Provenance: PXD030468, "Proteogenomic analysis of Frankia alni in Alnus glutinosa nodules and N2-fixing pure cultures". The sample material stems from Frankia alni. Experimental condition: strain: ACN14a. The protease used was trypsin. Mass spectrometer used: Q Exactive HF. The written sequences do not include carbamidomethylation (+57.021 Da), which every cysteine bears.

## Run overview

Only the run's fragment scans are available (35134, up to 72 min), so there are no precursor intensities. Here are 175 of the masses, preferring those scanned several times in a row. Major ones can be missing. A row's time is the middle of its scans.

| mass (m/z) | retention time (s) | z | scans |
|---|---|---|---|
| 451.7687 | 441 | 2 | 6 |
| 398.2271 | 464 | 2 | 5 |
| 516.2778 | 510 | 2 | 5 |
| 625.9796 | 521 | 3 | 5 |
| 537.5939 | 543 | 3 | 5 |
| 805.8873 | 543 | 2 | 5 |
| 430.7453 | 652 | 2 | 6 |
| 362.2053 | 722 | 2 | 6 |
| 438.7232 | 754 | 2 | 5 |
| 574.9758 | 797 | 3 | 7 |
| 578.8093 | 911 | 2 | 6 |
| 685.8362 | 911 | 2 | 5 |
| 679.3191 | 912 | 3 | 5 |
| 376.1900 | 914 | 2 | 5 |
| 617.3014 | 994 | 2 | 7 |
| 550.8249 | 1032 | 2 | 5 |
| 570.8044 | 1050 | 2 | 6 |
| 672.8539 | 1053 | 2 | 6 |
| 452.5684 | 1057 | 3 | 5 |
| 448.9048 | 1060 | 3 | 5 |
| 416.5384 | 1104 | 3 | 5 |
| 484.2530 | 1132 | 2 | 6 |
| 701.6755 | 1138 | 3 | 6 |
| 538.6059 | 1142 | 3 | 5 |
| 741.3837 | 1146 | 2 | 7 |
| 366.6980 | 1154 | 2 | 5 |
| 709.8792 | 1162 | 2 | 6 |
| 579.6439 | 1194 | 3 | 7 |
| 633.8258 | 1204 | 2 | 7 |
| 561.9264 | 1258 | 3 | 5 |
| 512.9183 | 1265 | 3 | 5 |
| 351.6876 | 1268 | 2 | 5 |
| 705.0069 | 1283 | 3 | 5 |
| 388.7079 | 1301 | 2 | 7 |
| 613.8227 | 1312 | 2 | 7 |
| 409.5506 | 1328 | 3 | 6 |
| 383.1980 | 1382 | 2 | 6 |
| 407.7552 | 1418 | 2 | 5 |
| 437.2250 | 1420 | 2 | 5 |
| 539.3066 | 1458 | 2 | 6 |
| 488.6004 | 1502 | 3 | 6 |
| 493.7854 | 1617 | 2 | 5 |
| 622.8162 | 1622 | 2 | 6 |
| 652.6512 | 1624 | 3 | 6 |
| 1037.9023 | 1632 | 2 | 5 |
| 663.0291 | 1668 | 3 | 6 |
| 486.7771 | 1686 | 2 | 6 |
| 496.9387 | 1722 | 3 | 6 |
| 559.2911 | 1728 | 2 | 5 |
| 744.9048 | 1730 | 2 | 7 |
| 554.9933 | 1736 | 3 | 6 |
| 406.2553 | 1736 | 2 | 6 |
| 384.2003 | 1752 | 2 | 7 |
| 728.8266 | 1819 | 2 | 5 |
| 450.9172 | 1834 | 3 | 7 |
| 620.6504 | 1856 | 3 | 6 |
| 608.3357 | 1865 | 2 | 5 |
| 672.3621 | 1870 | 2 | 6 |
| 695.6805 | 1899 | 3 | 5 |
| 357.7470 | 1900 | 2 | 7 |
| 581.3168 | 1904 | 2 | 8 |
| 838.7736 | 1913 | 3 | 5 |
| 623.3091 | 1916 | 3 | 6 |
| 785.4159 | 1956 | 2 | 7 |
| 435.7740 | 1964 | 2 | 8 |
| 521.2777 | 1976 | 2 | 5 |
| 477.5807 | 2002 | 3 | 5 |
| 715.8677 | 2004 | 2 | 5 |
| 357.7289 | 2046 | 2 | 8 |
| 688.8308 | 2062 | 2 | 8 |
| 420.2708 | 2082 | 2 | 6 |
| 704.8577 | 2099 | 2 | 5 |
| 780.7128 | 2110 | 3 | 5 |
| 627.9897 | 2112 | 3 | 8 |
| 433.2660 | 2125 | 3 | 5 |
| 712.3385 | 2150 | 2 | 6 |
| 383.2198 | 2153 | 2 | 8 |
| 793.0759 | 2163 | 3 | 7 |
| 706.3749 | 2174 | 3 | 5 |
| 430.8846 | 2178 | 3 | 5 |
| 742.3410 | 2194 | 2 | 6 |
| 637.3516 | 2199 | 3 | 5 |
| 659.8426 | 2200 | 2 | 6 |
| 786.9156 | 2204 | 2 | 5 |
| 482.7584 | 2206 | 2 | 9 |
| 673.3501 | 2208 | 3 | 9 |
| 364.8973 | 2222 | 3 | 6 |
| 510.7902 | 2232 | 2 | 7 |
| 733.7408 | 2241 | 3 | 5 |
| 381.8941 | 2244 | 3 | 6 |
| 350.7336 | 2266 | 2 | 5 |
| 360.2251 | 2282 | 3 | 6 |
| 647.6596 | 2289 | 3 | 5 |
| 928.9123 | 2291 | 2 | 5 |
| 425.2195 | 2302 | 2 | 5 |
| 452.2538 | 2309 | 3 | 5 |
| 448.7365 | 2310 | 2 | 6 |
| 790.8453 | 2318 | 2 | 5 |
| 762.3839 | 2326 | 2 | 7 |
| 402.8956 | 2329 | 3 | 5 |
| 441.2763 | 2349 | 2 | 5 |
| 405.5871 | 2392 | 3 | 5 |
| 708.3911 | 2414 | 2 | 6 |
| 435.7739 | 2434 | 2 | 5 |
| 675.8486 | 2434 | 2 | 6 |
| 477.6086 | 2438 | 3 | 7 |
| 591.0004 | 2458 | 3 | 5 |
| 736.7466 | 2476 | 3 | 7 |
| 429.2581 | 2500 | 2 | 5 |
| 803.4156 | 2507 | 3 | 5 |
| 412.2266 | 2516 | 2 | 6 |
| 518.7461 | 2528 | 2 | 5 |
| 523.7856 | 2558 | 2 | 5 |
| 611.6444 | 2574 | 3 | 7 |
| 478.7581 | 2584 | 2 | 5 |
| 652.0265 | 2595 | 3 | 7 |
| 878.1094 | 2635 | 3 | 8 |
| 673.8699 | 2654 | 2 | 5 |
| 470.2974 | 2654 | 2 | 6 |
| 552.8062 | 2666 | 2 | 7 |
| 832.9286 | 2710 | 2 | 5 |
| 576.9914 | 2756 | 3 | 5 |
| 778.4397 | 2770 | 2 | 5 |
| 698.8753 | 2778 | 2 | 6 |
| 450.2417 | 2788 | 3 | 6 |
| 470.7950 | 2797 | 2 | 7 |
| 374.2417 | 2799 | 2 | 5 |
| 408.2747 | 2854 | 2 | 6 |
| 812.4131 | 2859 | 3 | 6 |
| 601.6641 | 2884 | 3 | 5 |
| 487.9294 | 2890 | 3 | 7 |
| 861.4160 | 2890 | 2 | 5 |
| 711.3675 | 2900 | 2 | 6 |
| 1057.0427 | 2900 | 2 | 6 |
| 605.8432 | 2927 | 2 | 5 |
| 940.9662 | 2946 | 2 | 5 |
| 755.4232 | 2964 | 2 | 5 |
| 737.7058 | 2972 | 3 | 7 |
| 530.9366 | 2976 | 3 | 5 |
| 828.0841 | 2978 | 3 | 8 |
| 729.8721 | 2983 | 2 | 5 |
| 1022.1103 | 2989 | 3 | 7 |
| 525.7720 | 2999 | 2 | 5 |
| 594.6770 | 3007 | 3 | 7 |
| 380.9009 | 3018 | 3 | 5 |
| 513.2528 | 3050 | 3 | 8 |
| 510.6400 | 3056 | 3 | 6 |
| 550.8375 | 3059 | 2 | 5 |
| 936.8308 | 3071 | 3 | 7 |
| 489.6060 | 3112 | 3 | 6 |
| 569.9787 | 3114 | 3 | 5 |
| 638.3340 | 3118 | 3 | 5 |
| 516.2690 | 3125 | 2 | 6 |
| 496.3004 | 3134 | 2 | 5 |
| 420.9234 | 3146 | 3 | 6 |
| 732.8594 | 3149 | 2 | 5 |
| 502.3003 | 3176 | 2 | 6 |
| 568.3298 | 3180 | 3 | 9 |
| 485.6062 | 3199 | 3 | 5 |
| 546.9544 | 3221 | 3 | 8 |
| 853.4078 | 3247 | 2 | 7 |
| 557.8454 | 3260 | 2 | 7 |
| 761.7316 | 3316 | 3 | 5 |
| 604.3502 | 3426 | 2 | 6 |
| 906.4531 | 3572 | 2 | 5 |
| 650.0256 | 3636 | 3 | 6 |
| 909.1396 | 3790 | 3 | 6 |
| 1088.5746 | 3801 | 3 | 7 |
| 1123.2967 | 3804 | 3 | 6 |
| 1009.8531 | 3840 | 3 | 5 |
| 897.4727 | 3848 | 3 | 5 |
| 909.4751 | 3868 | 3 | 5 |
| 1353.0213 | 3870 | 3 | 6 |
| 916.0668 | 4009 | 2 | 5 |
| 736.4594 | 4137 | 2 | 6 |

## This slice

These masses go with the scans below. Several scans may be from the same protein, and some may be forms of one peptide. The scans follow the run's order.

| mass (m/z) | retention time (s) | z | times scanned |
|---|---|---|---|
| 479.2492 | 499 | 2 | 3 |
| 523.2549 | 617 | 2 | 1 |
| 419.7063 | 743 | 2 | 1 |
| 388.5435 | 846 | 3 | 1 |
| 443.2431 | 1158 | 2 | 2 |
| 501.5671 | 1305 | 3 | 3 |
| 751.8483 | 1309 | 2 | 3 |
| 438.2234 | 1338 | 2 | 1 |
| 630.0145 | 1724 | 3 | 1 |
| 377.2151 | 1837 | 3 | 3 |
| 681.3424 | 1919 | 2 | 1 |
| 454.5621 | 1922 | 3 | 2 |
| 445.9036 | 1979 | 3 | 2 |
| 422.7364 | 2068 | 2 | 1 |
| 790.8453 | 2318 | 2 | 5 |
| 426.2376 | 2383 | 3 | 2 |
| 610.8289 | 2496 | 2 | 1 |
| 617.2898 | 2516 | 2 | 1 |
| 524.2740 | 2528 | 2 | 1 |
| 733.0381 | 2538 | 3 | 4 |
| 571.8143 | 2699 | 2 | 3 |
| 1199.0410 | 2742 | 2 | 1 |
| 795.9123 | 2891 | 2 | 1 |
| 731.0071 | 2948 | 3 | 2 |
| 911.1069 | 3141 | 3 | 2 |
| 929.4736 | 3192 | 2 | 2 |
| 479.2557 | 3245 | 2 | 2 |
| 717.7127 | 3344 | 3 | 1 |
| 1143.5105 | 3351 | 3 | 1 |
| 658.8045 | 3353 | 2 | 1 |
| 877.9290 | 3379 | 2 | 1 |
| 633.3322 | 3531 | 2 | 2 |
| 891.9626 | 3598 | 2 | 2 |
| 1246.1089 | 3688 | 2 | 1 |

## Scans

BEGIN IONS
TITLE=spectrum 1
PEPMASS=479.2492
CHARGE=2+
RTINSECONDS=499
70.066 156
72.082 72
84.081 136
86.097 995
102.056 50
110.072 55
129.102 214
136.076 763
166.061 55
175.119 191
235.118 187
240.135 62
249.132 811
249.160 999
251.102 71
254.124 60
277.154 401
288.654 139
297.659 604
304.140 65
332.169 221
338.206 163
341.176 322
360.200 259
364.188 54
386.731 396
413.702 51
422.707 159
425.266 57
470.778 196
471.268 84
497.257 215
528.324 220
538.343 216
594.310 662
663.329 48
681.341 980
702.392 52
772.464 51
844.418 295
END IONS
Assignments:
y1: 175.119
y3: 360.200
y4: 497.257
y4++: 249.132
y5: 594.310
y5++: 297.659
y6: 681.341
y6++: 341.176
y7++: 422.707
b2: 277.154
b3: 364.188
y6-H2O: 663.329
y6-H2O++: 332.169
y7-H2O++: 413.702
a2: 249.160
internal PH: 235.118
internal YS: 251.102
immonium P: 70.066
immonium L/I: 86.097
immonium H: 110.072
immonium Y: 136.076
Candidates:
* IYSPHGQR - almost certain, 99%
Source protein: Pyruvate dehydrogenase E1 component (aceE, Q0RFQ0)

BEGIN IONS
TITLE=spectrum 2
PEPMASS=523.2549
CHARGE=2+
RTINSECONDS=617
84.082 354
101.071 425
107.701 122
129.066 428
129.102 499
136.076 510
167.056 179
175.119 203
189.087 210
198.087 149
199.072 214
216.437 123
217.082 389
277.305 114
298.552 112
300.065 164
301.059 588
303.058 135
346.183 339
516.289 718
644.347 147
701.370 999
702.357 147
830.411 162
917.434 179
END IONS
Assignments:
y1: 175.119
y3: 346.183
y5: 516.289
y6: 644.347
y7: 701.370
y8: 830.411
b2: 129.066
b3-H2O: 198.087
a2: 101.071
internal SE-CO: 189.087
internal SE-H2O: 199.072
internal SE: 217.082
Candidates:
* GASEGQGLGNR - almost certain, 99%
Source protein: Ribosome-binding ATPase YchF (ychF, Q0RCR2)

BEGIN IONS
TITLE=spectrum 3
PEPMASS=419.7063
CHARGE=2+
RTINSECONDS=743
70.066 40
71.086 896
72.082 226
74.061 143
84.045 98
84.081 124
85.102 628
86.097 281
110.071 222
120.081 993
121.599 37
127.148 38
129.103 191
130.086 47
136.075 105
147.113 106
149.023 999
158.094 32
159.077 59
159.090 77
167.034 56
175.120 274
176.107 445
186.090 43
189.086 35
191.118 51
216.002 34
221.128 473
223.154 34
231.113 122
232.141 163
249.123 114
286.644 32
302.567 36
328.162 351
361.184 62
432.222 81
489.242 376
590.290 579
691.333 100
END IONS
Assignments:
y1: 175.120
y2: 232.141
y3: 361.184
y4: 432.222
y5: 489.242
y6: 590.290
y7: 691.333
b2: 249.123
y1-NH3: 158.094
y6-H2O++: 286.644
b2-H2O: 231.113
a2: 221.128
immonium T: 74.061
immonium E-H2O: 84.045
immonium F: 120.081
Candidates:
* FTTGAEGR - almost certain, 99%
Source protein: Oxidoreductase (FRAAL3434, Q0RK80)

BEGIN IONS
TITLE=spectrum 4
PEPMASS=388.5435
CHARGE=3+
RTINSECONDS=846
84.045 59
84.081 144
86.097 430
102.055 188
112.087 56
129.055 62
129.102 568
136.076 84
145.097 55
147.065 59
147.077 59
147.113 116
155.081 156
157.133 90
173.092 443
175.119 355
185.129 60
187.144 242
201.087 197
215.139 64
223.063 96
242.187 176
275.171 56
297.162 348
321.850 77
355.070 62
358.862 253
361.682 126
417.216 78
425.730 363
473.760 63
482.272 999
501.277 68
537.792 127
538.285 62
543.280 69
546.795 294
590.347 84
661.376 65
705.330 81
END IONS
Assignments:
y1: 175.119
y4++: 297.162
y5++: 361.682
y6++: 425.730
y7++: 482.272
y7+++: 321.850
y8++: 546.795
b2: 201.087
y5-NH3: 705.330
y6-NH3++: 417.216
y7-NH3++: 473.760
y8-H2O++: 537.792
y8-NH3++: 538.285
a2: 173.092
internal LK: 242.187
immonium E-H2O: 84.045
immonium K-NH3: 84.081
immonium L/I: 86.097
immonium E: 102.055
immonium R-NH3: 112.087
Candidates:
* AELKEFRDR - almost certain, 99%
Source protein: Pyruvate dehydrogenase E1 component (aceE, Q0RFQ0)

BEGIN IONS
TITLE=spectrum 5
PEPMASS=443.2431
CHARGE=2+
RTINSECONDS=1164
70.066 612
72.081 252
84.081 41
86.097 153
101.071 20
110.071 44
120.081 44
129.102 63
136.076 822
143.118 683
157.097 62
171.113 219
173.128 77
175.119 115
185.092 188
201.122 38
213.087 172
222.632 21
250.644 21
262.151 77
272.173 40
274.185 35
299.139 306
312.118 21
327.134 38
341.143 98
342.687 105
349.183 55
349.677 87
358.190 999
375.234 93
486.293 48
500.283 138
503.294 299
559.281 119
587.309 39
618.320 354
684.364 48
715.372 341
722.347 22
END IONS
Assignments:
y1: 175.119
y2: 262.151
y3: 375.234
y4: 503.294
y5: 618.320
y6: 715.372
y6++: 358.190
b2: 171.113
y6-H2O++: 349.183
y6-NH3++: 349.677
a2: 143.118
internal IS-CO: 173.128
internal PD-CO: 185.092
internal IS: 201.122
internal PD: 213.087
internal PDQ: 341.143
immonium P: 70.066
immonium V: 72.081
immonium L/I: 86.097
immonium Q: 101.071
Candidates:
* AVPDQISR - almost certain, 99%
Source protein: Pyruvate dehydrogenase E1 component (aceE, Q0RFQ0)

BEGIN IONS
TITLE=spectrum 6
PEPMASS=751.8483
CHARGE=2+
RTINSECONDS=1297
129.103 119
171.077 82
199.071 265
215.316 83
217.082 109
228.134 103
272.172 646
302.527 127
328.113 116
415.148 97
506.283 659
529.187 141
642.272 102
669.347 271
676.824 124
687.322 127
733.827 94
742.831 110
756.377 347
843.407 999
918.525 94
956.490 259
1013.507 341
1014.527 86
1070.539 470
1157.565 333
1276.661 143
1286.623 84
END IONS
Assignments:
y2: 272.172
y4: 506.283
y5: 669.347
y6: 756.377
y7: 843.407
y8: 956.490
y9: 1013.507
y10: 1070.539
y11: 1157.565
y12: 1286.623
y13++: 687.322
b2: 217.082
b2-H2O: 199.071
b3-H2O: 328.113
b4-H2O: 415.148
b6-H2O: 529.187
b7-H2O: 642.272
precursor-H2O++: 742.831
internal GGL: 228.134
Candidates:
* ESESGGLSSYPHPR - almost certain, 99%
Source protein: Pyruvate dehydrogenase E1 component (aceE, Q0RFQ0)

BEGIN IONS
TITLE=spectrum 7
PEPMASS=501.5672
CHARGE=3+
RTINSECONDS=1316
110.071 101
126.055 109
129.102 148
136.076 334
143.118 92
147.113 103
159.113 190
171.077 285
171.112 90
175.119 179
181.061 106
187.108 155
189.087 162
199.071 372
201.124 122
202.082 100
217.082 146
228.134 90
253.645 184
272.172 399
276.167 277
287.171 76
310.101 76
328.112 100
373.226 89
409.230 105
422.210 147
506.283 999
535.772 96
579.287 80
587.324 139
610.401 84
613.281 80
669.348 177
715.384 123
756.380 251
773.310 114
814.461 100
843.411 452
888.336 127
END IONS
The same neutral mass as scan 6, at another charge and at about the same time. The peaks in common include scan 6's b2, y2, y4, y5, y6 and y7.
Assignments:
y1: 175.119
y2: 272.172
y3: 409.230
y4: 506.283
y4++: 253.645
y5: 669.348
y6: 756.380
y7: 843.411
y7++: 422.210
y10++: 535.772
y11++: 579.287
b2: 217.082
b2-H2O: 199.071
b3-H2O: 328.112
a2: 189.087
internal GL-CO: 143.118
internal GL: 171.112
internal LS: 201.124
internal SGG: 202.082
internal GGL: 228.134
immonium H: 110.071
immonium Y: 136.076
Candidates:
* ESESGGLSSYPHPR - almost certain, 99%
Source protein: Pyruvate dehydrogenase E1 component (aceE, Q0RFQ0)

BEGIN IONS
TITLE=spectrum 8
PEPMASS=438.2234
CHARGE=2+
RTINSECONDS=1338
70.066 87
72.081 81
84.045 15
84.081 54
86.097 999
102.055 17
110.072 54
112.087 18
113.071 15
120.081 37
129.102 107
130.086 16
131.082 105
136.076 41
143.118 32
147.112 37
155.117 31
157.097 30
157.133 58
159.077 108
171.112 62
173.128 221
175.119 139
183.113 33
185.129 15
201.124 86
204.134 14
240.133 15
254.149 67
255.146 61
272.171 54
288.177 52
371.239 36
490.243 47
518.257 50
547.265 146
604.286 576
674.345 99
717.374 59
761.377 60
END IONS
Assignments:
y1: 175.119
y2: 272.171
y4: 490.243
y5: 547.265
y7: 717.374
b2: 159.077
b7: 604.286
y2-NH3: 255.146
b3-H2O: 254.149
a2: 131.082
internal LG-CO: 143.118
internal LG: 171.112
internal SL-CO: 173.128
internal SL-H2O: 183.113
internal SL: 201.124
immonium P: 70.066
immonium L/I: 86.097
immonium R-NH3: 112.087
Candidates:
* ASLGGSMPR - almost certain, 99%
Source protein: Pyruvate dehydrogenase E1 component (aceE, Q0RFQ0)

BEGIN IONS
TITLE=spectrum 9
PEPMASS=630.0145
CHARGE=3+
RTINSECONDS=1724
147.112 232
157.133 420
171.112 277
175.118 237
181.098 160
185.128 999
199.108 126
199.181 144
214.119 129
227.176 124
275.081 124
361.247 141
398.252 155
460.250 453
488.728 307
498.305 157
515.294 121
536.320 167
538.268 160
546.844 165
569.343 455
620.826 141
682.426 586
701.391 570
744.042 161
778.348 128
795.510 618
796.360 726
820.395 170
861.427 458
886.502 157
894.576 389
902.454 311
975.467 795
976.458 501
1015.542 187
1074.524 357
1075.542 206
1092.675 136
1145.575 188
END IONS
Assignments:
y1: 147.112
y3: 361.247
y4: 498.305
y5: 569.343
y6: 682.426
y7: 795.510
y7++: 398.252
y8: 894.576
y10: 1092.675
y10++: 546.844
b8: 796.360
b8-H2O: 778.348
b10-H2O: 976.458
b10-H2O++: 488.728
b11-H2O++: 538.268
internal LA-CO: 157.133
internal PT-CO: 171.112
internal PT-H2O: 181.098
internal LA: 185.128
internal PT: 199.108
internal IL-CO: 199.181
internal IL: 227.176
Candidates:
* AATEHTGQPTVILAHTIK - highly likely, 90%
Source protein: Pyruvate dehydrogenase E1 component (aceE, Q0RFQ0)

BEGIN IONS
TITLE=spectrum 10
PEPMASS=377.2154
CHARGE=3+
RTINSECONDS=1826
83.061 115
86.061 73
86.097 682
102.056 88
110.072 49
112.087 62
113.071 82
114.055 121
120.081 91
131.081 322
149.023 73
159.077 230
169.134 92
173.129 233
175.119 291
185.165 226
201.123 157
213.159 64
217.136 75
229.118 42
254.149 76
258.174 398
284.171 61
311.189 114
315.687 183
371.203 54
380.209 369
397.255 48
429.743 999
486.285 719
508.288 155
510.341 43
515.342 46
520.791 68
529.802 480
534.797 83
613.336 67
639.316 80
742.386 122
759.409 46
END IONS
Assignments:
y1: 175.119
y4: 515.342
y4++: 258.174
y5++: 315.687
y6: 759.409
y6++: 380.209
y7++: 429.743
y8++: 486.285
y9++: 529.802
b2: 159.077
y5-NH3: 613.336
y6-NH3: 742.386
y6-H2O++: 371.203
y9-H2O++: 520.791
b3-H2O: 254.149
a2: 131.081
internal SL-CO: 173.129
internal LV-CO: 185.165
internal SL: 201.123
internal LV: 213.159
internal VE: 229.118
immonium L/I: 86.097
immonium E: 102.056
immonium R-NH3: 112.087
Candidates:
* ASLVEDAIRR - almost certain, 99%
Source protein: Pyruvate dehydrogenase E1 component (aceE, Q0RFQ0)

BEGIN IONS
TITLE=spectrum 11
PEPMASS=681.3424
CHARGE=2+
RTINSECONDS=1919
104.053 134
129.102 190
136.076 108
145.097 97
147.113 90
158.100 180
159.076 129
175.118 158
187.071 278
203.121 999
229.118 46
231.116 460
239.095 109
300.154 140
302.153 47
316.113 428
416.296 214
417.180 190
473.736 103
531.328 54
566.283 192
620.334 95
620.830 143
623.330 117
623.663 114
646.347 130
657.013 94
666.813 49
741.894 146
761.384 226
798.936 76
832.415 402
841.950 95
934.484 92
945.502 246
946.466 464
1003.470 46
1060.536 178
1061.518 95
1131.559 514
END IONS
Assignments:
y1: 147.113
y3: 416.296
y4: 531.328
y5: 646.347
y6: 761.384
y7: 832.415
y8: 945.502
y9: 1060.536
y10: 1131.559
y10++: 566.283
b2: 231.116
b3: 302.153
b4: 417.180
y1-H2O: 129.102
a2: 203.121
internal AD-CO: 159.076
internal AD: 187.071
internal DL: 229.118
internal ADL: 300.154
immonium M: 104.053
Candidates:
* MVADLADDDLRK - almost certain, 99%
Source protein: Pyruvate dehydrogenase E1 component (aceE, Q0RFQ0)

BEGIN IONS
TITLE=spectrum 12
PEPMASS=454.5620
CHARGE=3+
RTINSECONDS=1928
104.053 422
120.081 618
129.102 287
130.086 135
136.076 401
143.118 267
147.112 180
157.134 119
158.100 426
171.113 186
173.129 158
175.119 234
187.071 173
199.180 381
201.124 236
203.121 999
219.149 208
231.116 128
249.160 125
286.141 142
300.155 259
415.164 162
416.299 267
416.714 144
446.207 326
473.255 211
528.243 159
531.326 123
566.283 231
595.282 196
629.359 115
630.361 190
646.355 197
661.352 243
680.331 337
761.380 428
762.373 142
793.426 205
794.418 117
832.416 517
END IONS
The same neutral mass as scan 11, at another charge and at about the same time. Shared peaks include scan 11's b2, y1, y3, y4, y5, y6, y7 and y10++.
Assignments:
y1: 147.112
y3: 416.299
y4: 531.326
y5: 646.355
y6: 761.380
y7: 832.416
y7++: 416.714
y8++: 473.255
y10++: 566.283
b2: 231.116
y1-H2O: 129.102
y1-NH3: 130.086
a2: 203.121
internal VAD: 286.141
internal ADL: 300.155
immonium M: 104.053
Candidates:
* MVADLADDDLRK - almost certain, 99%
Source protein: Pyruvate dehydrogenase E1 component (aceE, Q0RFQ0)

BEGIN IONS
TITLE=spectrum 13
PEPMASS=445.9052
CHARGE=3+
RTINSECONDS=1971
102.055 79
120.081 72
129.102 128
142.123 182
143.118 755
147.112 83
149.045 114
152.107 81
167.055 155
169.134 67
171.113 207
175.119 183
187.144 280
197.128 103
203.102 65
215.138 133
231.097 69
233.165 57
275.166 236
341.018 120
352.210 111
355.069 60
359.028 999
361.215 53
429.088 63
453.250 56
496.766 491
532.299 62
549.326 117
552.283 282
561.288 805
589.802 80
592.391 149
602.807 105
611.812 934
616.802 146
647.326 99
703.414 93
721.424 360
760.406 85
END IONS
Assignments:
y1: 175.119
y4: 549.326
y4++: 275.166
y7++: 453.250
y8++: 496.766
y9++: 561.288
y10++: 611.812
b2: 215.138
y4-NH3: 532.299
y5-NH3: 647.326
y6-NH3: 760.406
y9-H2O++: 552.283
y10-H2O++: 602.807
b2-H2O: 197.128
a2: 187.144
internal TE-CO: 203.102
internal TE: 231.097
immonium E: 102.055
immonium F: 120.081
Candidates:
* LTESQLDAFRR - almost certain, 99%
Source protein: Pyruvate dehydrogenase E1 component (aceE, Q0RFQ0)

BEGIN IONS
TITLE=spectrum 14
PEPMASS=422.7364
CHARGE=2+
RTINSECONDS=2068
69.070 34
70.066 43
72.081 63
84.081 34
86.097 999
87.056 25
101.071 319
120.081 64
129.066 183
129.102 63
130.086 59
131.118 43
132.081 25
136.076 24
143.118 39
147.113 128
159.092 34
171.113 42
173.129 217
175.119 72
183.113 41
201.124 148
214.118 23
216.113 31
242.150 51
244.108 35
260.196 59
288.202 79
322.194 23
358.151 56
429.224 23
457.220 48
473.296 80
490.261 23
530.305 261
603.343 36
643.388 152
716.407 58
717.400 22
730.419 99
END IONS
Assignments:
y1: 147.113
y2: 260.196
y6: 716.407
b2: 129.066
y1-H2O: 129.102
y1-NH3: 130.086
a2: 101.071
internal NV: 214.118
internal GW-CO: 216.113
internal GW: 244.108
internal GWN: 358.151
internal GWNV: 457.220
immonium V: 72.081
immonium K-NH3: 84.081
immonium L/I: 86.097
immonium N: 87.056
immonium W: 159.092
Candidates:
* GAGWNVIK - less likely, 35%
Source protein: Pyruvate dehydrogenase E1 component (aceE, Q0RFQ0), if the peptide is right

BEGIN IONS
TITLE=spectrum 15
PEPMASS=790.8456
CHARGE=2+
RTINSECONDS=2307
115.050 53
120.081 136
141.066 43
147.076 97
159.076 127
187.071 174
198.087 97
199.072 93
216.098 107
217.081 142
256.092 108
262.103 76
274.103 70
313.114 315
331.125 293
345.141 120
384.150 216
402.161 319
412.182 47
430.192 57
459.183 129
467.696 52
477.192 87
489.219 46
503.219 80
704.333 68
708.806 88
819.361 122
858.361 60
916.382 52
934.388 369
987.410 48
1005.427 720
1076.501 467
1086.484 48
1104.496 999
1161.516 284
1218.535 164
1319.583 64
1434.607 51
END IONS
Assignments:
y2: 147.076
y3: 262.103
y6: 477.192
b6: 704.333
b7: 819.361
b8: 934.388
b8++: 467.696
b9: 1005.427
b9++: 503.219
b10: 1104.496
b11: 1161.516
b12: 1218.535
b13: 1319.583
b14: 1434.607
y4-H2O: 345.141
y5-H2O: 402.161
y6-H2O: 459.183
b8-H2O: 916.382
b9-H2O: 987.410
b10-H2O: 1086.484
b14-H2O++: 708.806
a10: 1076.501
internal GG: 115.050
internal GT-H2O: 141.066
internal GT: 159.076
internal DA: 187.071
internal GGT-H2O: 198.087
internal TD-H2O: 199.072
internal GGT: 216.098
internal TD: 217.081
internal GTD-H2O: 256.092
internal GTD: 274.103
internal GGTD: 331.125
immonium F: 120.081
Candidates:
* FGLRDDDDAVGGTDAG - almost certain, 99%
Source protein: Pyruvate dehydrogenase E1 component (aceE, Q0RFQ0)

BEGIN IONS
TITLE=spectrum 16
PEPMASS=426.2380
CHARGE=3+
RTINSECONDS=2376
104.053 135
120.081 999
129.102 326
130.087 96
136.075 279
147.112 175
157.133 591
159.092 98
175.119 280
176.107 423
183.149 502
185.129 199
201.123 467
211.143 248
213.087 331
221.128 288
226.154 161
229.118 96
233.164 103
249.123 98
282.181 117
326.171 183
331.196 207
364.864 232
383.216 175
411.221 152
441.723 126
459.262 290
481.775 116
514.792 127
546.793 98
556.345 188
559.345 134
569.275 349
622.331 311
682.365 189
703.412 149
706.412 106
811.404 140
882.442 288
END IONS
Assignments:
y1: 175.119
y3: 383.216
y5: 569.275
y6: 682.365
y7: 811.404
y8: 882.442
y8++: 441.723
y10++: 546.793
y10+++: 364.864
b2: 185.129
b3: 282.181
a2: 157.133
internal PLAE: 411.221
Candidates:
* ALPLAELGEAHR - almost certain, 99%
Source protein: Oxidoreductase (FRAAL3434, Q0RK80)

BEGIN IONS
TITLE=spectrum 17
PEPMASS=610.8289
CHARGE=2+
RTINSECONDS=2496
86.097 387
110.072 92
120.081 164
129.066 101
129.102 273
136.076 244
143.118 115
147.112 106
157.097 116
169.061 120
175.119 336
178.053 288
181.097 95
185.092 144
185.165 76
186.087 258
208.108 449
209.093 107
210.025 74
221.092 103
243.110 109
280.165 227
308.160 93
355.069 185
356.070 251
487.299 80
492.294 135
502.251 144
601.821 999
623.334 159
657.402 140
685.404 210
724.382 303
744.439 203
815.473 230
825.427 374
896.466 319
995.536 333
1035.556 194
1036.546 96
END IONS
Assignments:
y1: 175.119
y4: 492.294
y5: 623.334
y6: 724.382
y7: 825.427
y8: 896.466
y9: 995.536
b2-H2O: 208.108
b2-NH3: 209.093
b3-NH3: 308.160
precursor-H2O++: 601.821
immonium F: 120.081
Candidates:
* QPVATTMAFVR - almost certain, 99%
Source protein: Pyruvate dehydrogenase E1 component (aceE, Q0RFQ0)

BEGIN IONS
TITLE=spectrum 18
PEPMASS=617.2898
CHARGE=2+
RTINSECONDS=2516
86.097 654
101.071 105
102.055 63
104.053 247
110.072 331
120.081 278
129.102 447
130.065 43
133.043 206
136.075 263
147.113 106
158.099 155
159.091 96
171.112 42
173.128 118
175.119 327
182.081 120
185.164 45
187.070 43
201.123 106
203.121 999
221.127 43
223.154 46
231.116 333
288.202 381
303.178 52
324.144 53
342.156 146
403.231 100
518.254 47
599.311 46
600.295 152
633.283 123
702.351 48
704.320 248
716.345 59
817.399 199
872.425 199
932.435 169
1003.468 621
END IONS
Relative to scan 12, this peptide measures about 128.10 Da lighter. The peaks in common include scan 12's b2. Moved by the same mass: scan 12's y3 to 288.202 (y2 here), y4 to 403.231 (y3 here), y5 to 518.254 (y4 here), y6 to 633.283 (y5 here), y7 to 704.320 (y6 here).
Assignments:
y1: 175.119
y2: 288.202
y3: 403.231
y4: 518.254
y5: 633.283
y6: 704.320
y7: 817.399
y8: 932.435
y9: 1003.468
b2: 231.116
a2: 203.121
internal VA: 171.112
internal AD: 187.070
immonium L/I: 86.097
immonium M: 104.053
Candidates:
* MVADLADDDLR - almost certain, 99%
Source protein: Pyruvate dehydrogenase E1 component (aceE, Q0RFQ0)

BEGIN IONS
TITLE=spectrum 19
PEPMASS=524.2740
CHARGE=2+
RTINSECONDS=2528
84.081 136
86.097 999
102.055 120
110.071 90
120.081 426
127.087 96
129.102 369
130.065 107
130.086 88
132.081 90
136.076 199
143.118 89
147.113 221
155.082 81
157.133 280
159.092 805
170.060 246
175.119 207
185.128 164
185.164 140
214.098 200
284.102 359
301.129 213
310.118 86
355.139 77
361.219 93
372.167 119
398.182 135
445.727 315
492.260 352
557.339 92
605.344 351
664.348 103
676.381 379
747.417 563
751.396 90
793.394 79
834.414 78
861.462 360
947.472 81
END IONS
Assignments:
y1: 175.119
y3: 361.219
y4: 492.260
y5: 605.344
y6: 676.381
y7: 747.417
y8: 861.462
b2: 301.129
b3: 372.167
b2-NH3: 284.102
b3-NH3: 355.139
internal AI-CO: 157.133
internal AI: 185.128
immonium L/I: 86.097
immonium W: 159.092
Candidates:
* WNAAIMVSR - almost certain, 99%
Source protein: Pyruvate dehydrogenase E1 component (aceE, Q0RFQ0)

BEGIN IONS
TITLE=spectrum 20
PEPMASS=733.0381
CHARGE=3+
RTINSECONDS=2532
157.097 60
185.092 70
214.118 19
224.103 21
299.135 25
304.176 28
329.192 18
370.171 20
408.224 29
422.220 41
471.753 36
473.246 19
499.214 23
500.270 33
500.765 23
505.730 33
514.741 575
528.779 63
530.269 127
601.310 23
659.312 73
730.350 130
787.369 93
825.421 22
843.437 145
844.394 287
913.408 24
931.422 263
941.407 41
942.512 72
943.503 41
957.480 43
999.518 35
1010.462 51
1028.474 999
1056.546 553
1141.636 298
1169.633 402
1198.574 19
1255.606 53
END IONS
Assignments:
y3: 329.192
y5: 473.246
y6: 530.269
y7: 659.312
y9: 787.369
y10: 844.394
y11: 931.422
y12: 1028.474
y12++: 514.741
y14: 1198.574
y15: 1255.606
b2: 304.176
b5: 601.310
b6: 730.350
b7: 843.437
b7++: 422.220
b8: 942.512
b8++: 471.753
b9: 999.518
b9++: 500.270
b10: 1056.546
b10++: 528.779
b11: 1169.633
y11-H2O: 913.408
y12-H2O: 1010.462
y12-H2O++: 505.730
b7-H2O: 825.421
a11: 1141.636
internal VG: 157.097
internal PS: 185.092
internal VGG: 214.118
internal PSGG: 299.135
internal PSGGA: 370.171
internal PSGGAE: 499.214
Candidates:
* FRPAEELVGGLPSGGAEGGSGPR - almost certain, 99%
Source protein: Pyruvate dehydrogenase E1 component (aceE, Q0RFQ0)

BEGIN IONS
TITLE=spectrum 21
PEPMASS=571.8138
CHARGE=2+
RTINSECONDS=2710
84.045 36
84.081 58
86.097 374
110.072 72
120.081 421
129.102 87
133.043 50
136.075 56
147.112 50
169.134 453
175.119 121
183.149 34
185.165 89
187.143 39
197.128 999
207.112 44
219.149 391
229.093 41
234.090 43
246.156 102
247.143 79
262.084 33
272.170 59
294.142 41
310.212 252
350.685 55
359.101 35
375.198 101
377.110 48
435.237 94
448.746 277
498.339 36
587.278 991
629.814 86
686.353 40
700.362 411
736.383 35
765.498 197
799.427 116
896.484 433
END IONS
Assignments:
y1: 175.119
y2: 246.156
y3: 375.198
y5: 587.278
y5++: 294.142
y6: 700.362
y6++: 350.685
y7: 799.427
y8: 896.484
y8++: 448.746
b2: 247.143
a2: 219.149
internal VP-CO: 169.134
internal VP: 197.128
internal PVI: 310.212
immonium E-H2O: 84.045
immonium L/I: 86.097
immonium F: 120.081
Candidates:
* FVPVIPDEAR - almost certain, 99%
Source protein: Pyruvate dehydrogenase E1 component (aceE, Q0RFQ0)

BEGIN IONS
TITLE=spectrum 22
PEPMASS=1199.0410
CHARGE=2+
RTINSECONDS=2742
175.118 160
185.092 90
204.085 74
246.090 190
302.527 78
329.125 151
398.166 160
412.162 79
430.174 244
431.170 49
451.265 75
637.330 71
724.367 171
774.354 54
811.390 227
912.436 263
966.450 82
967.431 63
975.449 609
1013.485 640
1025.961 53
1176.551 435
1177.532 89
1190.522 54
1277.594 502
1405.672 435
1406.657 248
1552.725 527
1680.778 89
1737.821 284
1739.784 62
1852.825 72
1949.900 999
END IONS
Assignments:
y1: 175.118
y3: 451.265
y5: 637.330
y6: 724.367
y7: 811.390
y8: 912.436
y9: 1013.485
y10: 1176.551
y11: 1277.594
y12: 1405.672
y13: 1552.725
y14: 1680.778
y15: 1737.821
y16: 1852.825
y17: 1949.900
y17++: 975.449
y18++: 1025.961
b2: 246.090
y17-H2O++: 966.450
b3-H2O: 329.125
b4-H2O: 430.174
precursor-NH3++: 1190.522
internal PDGQ: 398.166
Candidates:
* MNTTPDGQFQTYTTSSGEYIR - almost certain, 99%
Source protein: Pyruvate dehydrogenase E1 component (aceE, Q0RFQ0)

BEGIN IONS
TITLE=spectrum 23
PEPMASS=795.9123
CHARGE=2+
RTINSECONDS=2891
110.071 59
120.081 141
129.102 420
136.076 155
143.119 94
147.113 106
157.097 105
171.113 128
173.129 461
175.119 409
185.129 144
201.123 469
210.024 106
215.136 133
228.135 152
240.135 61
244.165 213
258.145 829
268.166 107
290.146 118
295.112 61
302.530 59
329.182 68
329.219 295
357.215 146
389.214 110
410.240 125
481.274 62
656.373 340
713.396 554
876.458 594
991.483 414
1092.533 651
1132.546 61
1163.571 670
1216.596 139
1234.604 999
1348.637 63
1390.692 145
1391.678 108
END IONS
Assignments:
y1: 175.119
y2: 290.146
y3: 389.214
y6: 656.373
y7: 713.396
y8: 876.458
y9: 991.483
y10: 1092.533
y11: 1163.571
y12: 1234.604
y14: 1390.692
b2: 201.123
b3: 258.145
b4: 357.215
y12-H2O: 1216.596
b3-H2O: 240.135
b5-H2O: 410.240
b6-H2O: 481.274
a2: 173.129
a4: 329.219
internal GV-CO: 129.102
internal LG-CO: 143.119
internal GV: 157.097
internal LG: 171.113
internal GVA: 228.135
internal PGL: 268.166
immonium Y: 136.076
Candidates:
* SLGVAATDYGPGLVDR - almost certain, 99%
Source protein: Oxidoreductase (FRAAL3434, Q0RK80)

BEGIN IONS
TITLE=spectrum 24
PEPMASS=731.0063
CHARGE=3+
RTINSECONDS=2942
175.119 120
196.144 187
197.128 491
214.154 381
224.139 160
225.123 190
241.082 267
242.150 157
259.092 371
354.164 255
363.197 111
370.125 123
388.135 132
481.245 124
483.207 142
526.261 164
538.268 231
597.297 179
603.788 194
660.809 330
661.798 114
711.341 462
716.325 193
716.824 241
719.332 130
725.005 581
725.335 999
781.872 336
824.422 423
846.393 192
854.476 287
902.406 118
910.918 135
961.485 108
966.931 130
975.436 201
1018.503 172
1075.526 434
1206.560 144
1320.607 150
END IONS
Assignments: -
Candidates: no reliable match

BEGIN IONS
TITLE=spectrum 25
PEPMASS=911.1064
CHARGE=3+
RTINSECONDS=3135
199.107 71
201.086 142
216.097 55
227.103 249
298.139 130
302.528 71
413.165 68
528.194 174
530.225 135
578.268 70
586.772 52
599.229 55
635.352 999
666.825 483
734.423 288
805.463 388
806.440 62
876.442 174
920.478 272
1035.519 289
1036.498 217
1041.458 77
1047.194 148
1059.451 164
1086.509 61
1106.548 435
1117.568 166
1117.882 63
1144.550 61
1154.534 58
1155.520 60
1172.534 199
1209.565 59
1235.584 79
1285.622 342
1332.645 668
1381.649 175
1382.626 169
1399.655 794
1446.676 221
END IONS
Assignments:
y5: 635.352
y6: 734.423
y7: 805.463
y8: 920.478
y9: 1035.519
y10: 1106.548
y11: 1235.584
y12: 1332.645
y12++: 666.825
y13: 1446.676
y21++: 1209.565
b2: 201.086
b9: 1059.451
b9++: 530.225
b10: 1172.534
b10++: 586.772
b11: 1285.622
b12: 1399.655
b9-H2O: 1041.458
b10-H2O: 1154.534
b10-NH3: 1155.520
b10-NH3++: 578.268
b12-H2O: 1381.649
b12-NH3: 1382.626
internal PE-CO: 199.107
internal PE: 227.103
internal PEA: 298.139
internal PEAD: 413.165
internal PEADD: 528.194
internal PEADDA: 599.229
Candidates:
* EALDCERANLLNPEADDAVPYVTR - almost certain, 99%
Source protein: Pyruvate dehydrogenase E1 component (aceE, Q0RFQ0)

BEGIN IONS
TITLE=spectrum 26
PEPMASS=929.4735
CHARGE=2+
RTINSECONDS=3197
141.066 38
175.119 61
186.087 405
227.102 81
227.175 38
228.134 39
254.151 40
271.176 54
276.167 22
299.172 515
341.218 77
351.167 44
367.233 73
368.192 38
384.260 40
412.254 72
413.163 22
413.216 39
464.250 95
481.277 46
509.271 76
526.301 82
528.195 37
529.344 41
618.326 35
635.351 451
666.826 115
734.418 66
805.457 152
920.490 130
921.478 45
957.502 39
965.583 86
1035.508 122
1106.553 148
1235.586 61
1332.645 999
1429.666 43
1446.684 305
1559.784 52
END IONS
Against scan 25, this peptide measures about 873.36 Da lighter. Recurring here: that scan's y7, y8, y9, y10, y11, y12, y12++ and y13. Moved by the same mass: that scan's b9 to 186.087 (b2 here), b10 to 299.172 (b3 here), b11 to 412.254 (b4 here), b12 to 526.301 (b5 here).
Assignments:
y1: 175.119
y2: 276.167
y5: 635.351
y6: 734.418
y7: 805.457
y8: 920.490
y9: 1035.508
y10: 1106.553
y11: 1235.586
y12: 1332.645
y12++: 666.826
y13: 1446.684
y14: 1559.784
b2: 186.087
b3: 299.172
b4: 412.254
b5: 526.301
y5-NH3: 618.326
y13-NH3: 1429.666
b5-NH3: 509.271
a3: 271.176
a4: 384.260
internal PE: 227.102
internal LL: 227.175
internal NL: 228.134
internal NLL: 341.218
internal PEADD: 528.195
Candidates:
* ANLLNPEADDAVPYVTR - almost certain, 99%
Source protein: Pyruvate dehydrogenase E1 component (aceE, Q0RFQ0)

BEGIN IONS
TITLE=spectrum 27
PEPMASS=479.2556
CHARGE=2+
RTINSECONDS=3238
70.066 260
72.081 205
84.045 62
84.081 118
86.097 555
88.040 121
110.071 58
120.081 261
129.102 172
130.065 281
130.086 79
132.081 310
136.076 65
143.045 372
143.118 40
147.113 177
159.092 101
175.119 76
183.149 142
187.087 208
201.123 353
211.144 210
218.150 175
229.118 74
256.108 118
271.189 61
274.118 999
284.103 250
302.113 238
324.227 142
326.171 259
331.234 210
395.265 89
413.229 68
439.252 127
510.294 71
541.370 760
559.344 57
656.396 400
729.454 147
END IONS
Assignments:
y1: 147.113
y2: 218.150
y3: 331.234
y5: 541.370
y5++: 271.189
y6: 656.396
b2: 302.113
y1-H2O: 129.102
y1-NH3: 130.086
y2-NH3: 201.123
y7-NH3++: 413.229
b2-H2O: 284.103
a1: 88.040
a2: 274.118
internal PL-CO: 183.149
internal PL: 211.144
internal PLL: 324.227
internal DPL: 326.171
internal PLLA: 395.265
internal DPLL: 439.252
immonium P: 70.066
immonium K-NH3: 84.081
immonium L/I: 86.097
immonium W: 159.092
Candidates:
* DWDPLLAK - almost certain, 99%
Source protein: Pyruvate dehydrogenase E1 component (aceE, Q0RFQ0)

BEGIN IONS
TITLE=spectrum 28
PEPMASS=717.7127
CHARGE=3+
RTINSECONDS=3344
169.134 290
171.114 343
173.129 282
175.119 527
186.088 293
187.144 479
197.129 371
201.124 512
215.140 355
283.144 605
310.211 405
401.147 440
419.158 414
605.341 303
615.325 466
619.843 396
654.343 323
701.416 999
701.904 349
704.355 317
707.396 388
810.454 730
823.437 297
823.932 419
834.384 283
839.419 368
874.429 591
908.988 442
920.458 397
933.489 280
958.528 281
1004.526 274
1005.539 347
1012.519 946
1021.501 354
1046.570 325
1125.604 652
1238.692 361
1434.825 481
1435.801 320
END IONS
Assignments:
y1: 175.119
y7: 810.454
y9: 1012.519
y10: 1125.604
y11: 1238.692
y11++: 619.843
y13: 1434.825
b4: 419.158
y17-NH3++: 908.988
b4-H2O: 401.147
internal PVL: 310.211
Candidates:
* ADMTIGQPVLISDHLNLTGR - highly likely, 90%
Source protein: Purine nucleoside phosphorylase (deoD, Q0RRF7)

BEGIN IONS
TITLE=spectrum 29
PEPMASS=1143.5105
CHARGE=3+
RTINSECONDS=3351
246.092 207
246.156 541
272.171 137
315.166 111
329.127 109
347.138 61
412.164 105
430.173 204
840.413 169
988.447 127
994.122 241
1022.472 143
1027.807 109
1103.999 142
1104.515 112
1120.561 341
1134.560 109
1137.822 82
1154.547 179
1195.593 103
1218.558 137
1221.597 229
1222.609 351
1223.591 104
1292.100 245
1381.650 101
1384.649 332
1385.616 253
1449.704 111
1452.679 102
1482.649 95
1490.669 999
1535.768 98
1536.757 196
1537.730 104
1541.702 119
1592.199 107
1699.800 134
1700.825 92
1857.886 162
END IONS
Assignments:
y2: 246.156
y18++: 1022.472
y19++: 1103.999
y20++: 1154.547
y21++: 1218.558
y22++: 1292.100
y24++: 1384.649
y26++: 1490.669
y27+++: 1027.807
b2: 246.092
b3: 347.138
b3-H2O: 329.127
b4-H2O: 430.173
Candidates:
* MNTTPDGQFQTYTTSSGEYIREHFFGADAR with an M+1 precursor - highly likely, 85%
Source protein: Pyruvate dehydrogenase E1 component (aceE, Q0RFQ0)

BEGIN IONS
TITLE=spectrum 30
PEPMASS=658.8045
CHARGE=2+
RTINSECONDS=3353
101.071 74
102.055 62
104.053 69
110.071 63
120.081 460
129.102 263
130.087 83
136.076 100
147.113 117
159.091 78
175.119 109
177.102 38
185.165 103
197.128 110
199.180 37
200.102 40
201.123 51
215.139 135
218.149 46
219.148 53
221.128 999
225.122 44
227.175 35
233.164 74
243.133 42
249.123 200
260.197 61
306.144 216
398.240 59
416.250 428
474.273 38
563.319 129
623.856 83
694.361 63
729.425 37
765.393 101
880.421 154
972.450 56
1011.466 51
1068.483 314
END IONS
Assignments:
y1: 147.113
y2: 218.149
y4: 416.250
y5: 563.319
y6: 694.361
y7: 765.393
y8: 880.421
y9: 1011.466
y10: 1068.483
b2: 249.123
b3: 306.144
y1-H2O: 129.102
y1-NH3: 130.087
y2-NH3: 201.123
y4-H2O: 398.240
a2: 221.128
immonium M: 104.053
immonium F: 120.081
Candidates:
* TFGMDAMFPTAK - almost certain, 99%
Source protein: Pyruvate dehydrogenase E1 component (aceE, Q0RFQ0)

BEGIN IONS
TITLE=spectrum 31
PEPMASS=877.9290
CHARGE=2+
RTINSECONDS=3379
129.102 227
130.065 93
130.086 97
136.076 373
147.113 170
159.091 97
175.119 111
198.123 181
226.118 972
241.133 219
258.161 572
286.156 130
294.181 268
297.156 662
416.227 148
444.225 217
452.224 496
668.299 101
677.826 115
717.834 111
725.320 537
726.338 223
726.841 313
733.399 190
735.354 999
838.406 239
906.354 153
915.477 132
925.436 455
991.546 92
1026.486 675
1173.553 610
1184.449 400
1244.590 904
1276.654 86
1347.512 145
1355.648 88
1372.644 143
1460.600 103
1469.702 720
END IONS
Assignments:
y1: 175.119
y4: 452.224
y6: 668.299
y7: 725.320
y8: 838.406
y9: 925.436
y10: 1026.486
y11: 1173.553
y12: 1244.590
y13: 1372.644
y14: 1469.702
y14++: 735.354
b2: 286.156
y13-H2O++: 677.826
y14-NH3++: 726.841
a2: 258.161
internal PQ-CO: 198.123
internal PQ: 226.118
internal PQA: 297.156
internal PQAF: 444.225
immonium Y: 136.076
immonium W: 159.091
Candidates:
* WVPQAFTSLGTDGYGR - almost certain, 99%
Source protein: Pyruvate dehydrogenase E1 component (aceE, Q0RFQ0)

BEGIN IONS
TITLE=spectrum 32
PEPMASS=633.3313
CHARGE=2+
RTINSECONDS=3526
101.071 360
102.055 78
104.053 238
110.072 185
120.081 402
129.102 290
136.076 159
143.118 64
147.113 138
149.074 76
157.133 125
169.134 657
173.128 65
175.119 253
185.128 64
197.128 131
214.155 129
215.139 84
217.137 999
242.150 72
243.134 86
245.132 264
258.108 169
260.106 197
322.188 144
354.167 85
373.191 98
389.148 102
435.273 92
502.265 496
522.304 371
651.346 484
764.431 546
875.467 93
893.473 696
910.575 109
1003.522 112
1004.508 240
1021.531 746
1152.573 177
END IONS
Assignments:
y1: 175.119
y2: 322.188
y3: 435.273
y4: 522.304
y5: 651.346
y6: 764.431
y7: 893.473
y8: 1021.531
y9: 1152.573
b2: 245.132
b3: 373.191
y7-H2O: 875.467
y8-H2O: 1003.522
y8-NH3: 1004.508
y8-H2O++: 502.265
a2: 217.137
internal EL-CO: 215.139
internal EL: 243.134
internal QE: 258.108
internal MQ: 260.106
internal MQE: 389.148
immonium Q: 101.071
immonium E: 102.055
immonium M: 104.053
immonium F: 120.081
Candidates:
* IMQELESLFR - almost certain, 99%
Source protein: Pyruvate dehydrogenase E1 component (aceE, Q0RFQ0)

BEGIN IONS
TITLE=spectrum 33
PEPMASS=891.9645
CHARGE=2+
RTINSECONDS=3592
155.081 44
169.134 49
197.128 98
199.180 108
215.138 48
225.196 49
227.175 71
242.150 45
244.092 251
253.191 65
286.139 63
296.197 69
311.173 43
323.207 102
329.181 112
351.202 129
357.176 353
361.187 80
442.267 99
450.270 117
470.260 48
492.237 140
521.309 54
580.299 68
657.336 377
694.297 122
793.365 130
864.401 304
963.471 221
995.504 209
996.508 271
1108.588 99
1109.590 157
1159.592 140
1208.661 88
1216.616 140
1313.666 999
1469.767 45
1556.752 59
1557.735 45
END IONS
Assignments:
y3: 492.237
y5: 694.297
y6: 793.365
y7: 864.401
y8: 963.471
y10: 1159.592
y10++: 580.299
y11: 1216.616
y12: 1313.666
y12++: 657.336
y15: 1556.752
b2: 227.175
b5: 470.260
a2: 199.180
a5: 442.267
internal PG: 155.081
internal PV-CO: 169.134
internal PV: 197.128
internal DGA: 244.092
internal LDG: 286.139
internal PVV: 296.197
internal PGPV: 351.202
internal LDGA: 357.176
internal PGPVV: 450.270
internal PGPVVA: 521.309
Candidates:
* ILDGAPGPVVAVSDWMR - almost certain, 99%
Source protein: Pyruvate dehydrogenase E1 component (aceE, Q0RFQ0)

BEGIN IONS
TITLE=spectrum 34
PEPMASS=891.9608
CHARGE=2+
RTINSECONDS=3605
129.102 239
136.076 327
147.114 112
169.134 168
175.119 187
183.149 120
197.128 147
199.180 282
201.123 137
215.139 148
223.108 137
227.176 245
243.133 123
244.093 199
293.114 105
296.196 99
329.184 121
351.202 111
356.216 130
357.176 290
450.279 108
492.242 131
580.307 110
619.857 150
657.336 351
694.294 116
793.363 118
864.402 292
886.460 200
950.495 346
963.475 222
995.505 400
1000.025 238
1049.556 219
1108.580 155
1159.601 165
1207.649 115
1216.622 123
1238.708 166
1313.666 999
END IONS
Same precursor as scan 33 and at about the same time. Recurring here: scan 33's y6, y7, y8, y10, y10++, y11, y12 and y12++.
Assignments:
y1: 175.119
y3: 492.242
y5: 694.294
y6: 793.363
y7: 864.402
y8: 963.475
y10: 1159.601
y10++: 580.307
y11: 1216.622
y12: 1313.666
y12++: 657.336
b2: 227.176
a2: 199.180
internal PV-CO: 169.134
internal PV: 197.128
internal DGA: 244.093
internal PVV: 296.196
internal PGPV: 351.202
internal LDGA: 357.176
Candidates:
* ILDGAPGPVVAVSDWMR - almost certain, 99%
Source protein: Pyruvate dehydrogenase E1 component (aceE, Q0RFQ0)

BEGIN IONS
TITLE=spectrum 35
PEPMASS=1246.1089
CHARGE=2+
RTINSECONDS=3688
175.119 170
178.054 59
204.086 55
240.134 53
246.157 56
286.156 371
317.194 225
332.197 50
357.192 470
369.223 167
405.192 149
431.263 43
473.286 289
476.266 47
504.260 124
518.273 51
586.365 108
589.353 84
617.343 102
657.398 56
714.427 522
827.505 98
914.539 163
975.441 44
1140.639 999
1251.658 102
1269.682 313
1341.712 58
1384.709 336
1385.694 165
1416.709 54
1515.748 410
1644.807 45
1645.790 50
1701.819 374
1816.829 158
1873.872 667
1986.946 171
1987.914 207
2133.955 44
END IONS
Assignments:
y1: 175.119
y2: 246.157
y3: 317.194
y5: 473.286
y6: 586.365
y7: 657.398
y8: 714.427
y9: 827.505
y10: 914.539
y12: 1140.639
y13: 1269.682
y14: 1384.709
y15: 1515.748
y16: 1644.807
y17: 1701.819
y18: 1816.829
y19: 1873.872
y20: 1986.946
b2: 286.156
b3: 357.192
b4: 504.260
b5: 617.343
b9: 975.441
y13-H2O: 1251.658
a4: 476.266
a5: 589.353
internal AFL: 332.197
internal WAF: 405.192
Candidates:
* VWAFLGDGEMDEPESIGALGVAAR with an M+1 precursor - almost certain, 99%
Source protein: Pyruvate dehydrogenase E1 component (aceE, Q0RFQ0)

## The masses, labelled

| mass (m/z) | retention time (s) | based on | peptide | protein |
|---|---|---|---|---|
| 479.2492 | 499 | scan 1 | IYSPHGQR | aceE |
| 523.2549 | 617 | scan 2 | GASEGQGLGNR | ychF |
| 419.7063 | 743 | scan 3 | FTTGAEGR | Oxidoreductase (Q0RK80) |
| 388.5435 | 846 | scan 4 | AELKEFRDR | aceE |
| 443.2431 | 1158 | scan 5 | AVPDQISR | aceE |
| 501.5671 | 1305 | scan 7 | ESESGGLSSYPHPR | aceE |
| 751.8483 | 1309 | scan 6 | ESESGGLSSYPHPR | aceE |
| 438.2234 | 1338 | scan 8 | ASLGGSMPR | aceE |
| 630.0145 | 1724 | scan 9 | AATEHTGQPTVILAHTIK | aceE |
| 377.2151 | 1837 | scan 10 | ASLVEDAIRR | aceE |
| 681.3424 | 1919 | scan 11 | MVADLADDDLRK | aceE |
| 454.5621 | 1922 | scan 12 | MVADLADDDLRK | aceE |
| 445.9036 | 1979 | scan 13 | LTESQLDAFRR | aceE |
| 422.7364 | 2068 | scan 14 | GAGWNVIK (only a guess) | aceE, if the peptide is right |
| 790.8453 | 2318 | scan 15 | FGLRDDDDAVGGTDAG | aceE |
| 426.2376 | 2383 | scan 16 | ALPLAELGEAHR | Oxidoreductase (Q0RK80) |
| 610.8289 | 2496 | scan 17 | QPVATTMAFVR | aceE |
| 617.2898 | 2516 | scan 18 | MVADLADDDLR | aceE |
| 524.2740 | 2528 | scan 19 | WNAAIMVSR | aceE |
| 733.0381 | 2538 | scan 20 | FRPAEELVGGLPSGGAEGGSGPR | aceE |
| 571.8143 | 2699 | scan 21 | FVPVIPDEAR | aceE |
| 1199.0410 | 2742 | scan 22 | MNTTPDGQFQTYTTSSGEYIR | aceE |
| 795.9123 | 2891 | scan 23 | SLGVAATDYGPGLVDR | Oxidoreductase (Q0RK80) |
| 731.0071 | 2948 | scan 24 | unassigned | - |
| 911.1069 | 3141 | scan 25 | EALDCERANLLNPEADDAVPYVTR | aceE |
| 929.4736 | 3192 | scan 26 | ANLLNPEADDAVPYVTR | aceE |
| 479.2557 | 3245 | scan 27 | DWDPLLAK | aceE |
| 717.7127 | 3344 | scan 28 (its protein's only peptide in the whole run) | ADMTIGQPVLISDHLNLTGR | deoD (rests on one peptide) |
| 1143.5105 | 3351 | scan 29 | MNTTPDGQFQTYTTSSGEYIREHFFGADAR with an M+1 precursor | aceE |
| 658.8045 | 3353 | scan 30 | TFGMDAMFPTAK | aceE |
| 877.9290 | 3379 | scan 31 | WVPQAFTSLGTDGYGR | aceE |
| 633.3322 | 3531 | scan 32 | IMQELESLFR | aceE |
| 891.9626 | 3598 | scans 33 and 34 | ILDGAPGPVVAVSDWMR | aceE |
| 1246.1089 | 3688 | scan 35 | VWAFLGDGEMDEPESIGALGVAAR with an M+1 precursor | aceE |

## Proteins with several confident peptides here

- Scans 1, 4, 5, 6, 7, 8, 9, 10, 11, 12, 13, 15, 17, 18, 19, 20, 21, 22, 25, 26, 27, 29, 30, 31, 32, 33, 34 and 35: 25 peptides of Pyruvate dehydrogenase E1 component (aceE, Q0RFQ0). These scans cover residues 101-109, 177-201, 244-267, 294-303, 317-324, 334-363, 367-378, 395-412, 435-443, 478-486, 512-522, 537-566, 739-761, 803-867 and 901-926 of its 926 residues. Scan 14 may belong here too.
- Scans 3, 16 and 23: 3 peptides of Oxidoreductase (FRAAL3434, Q0RK80). These scans cover residues 198-213, 262-269 and 293-304 of its 320 residues.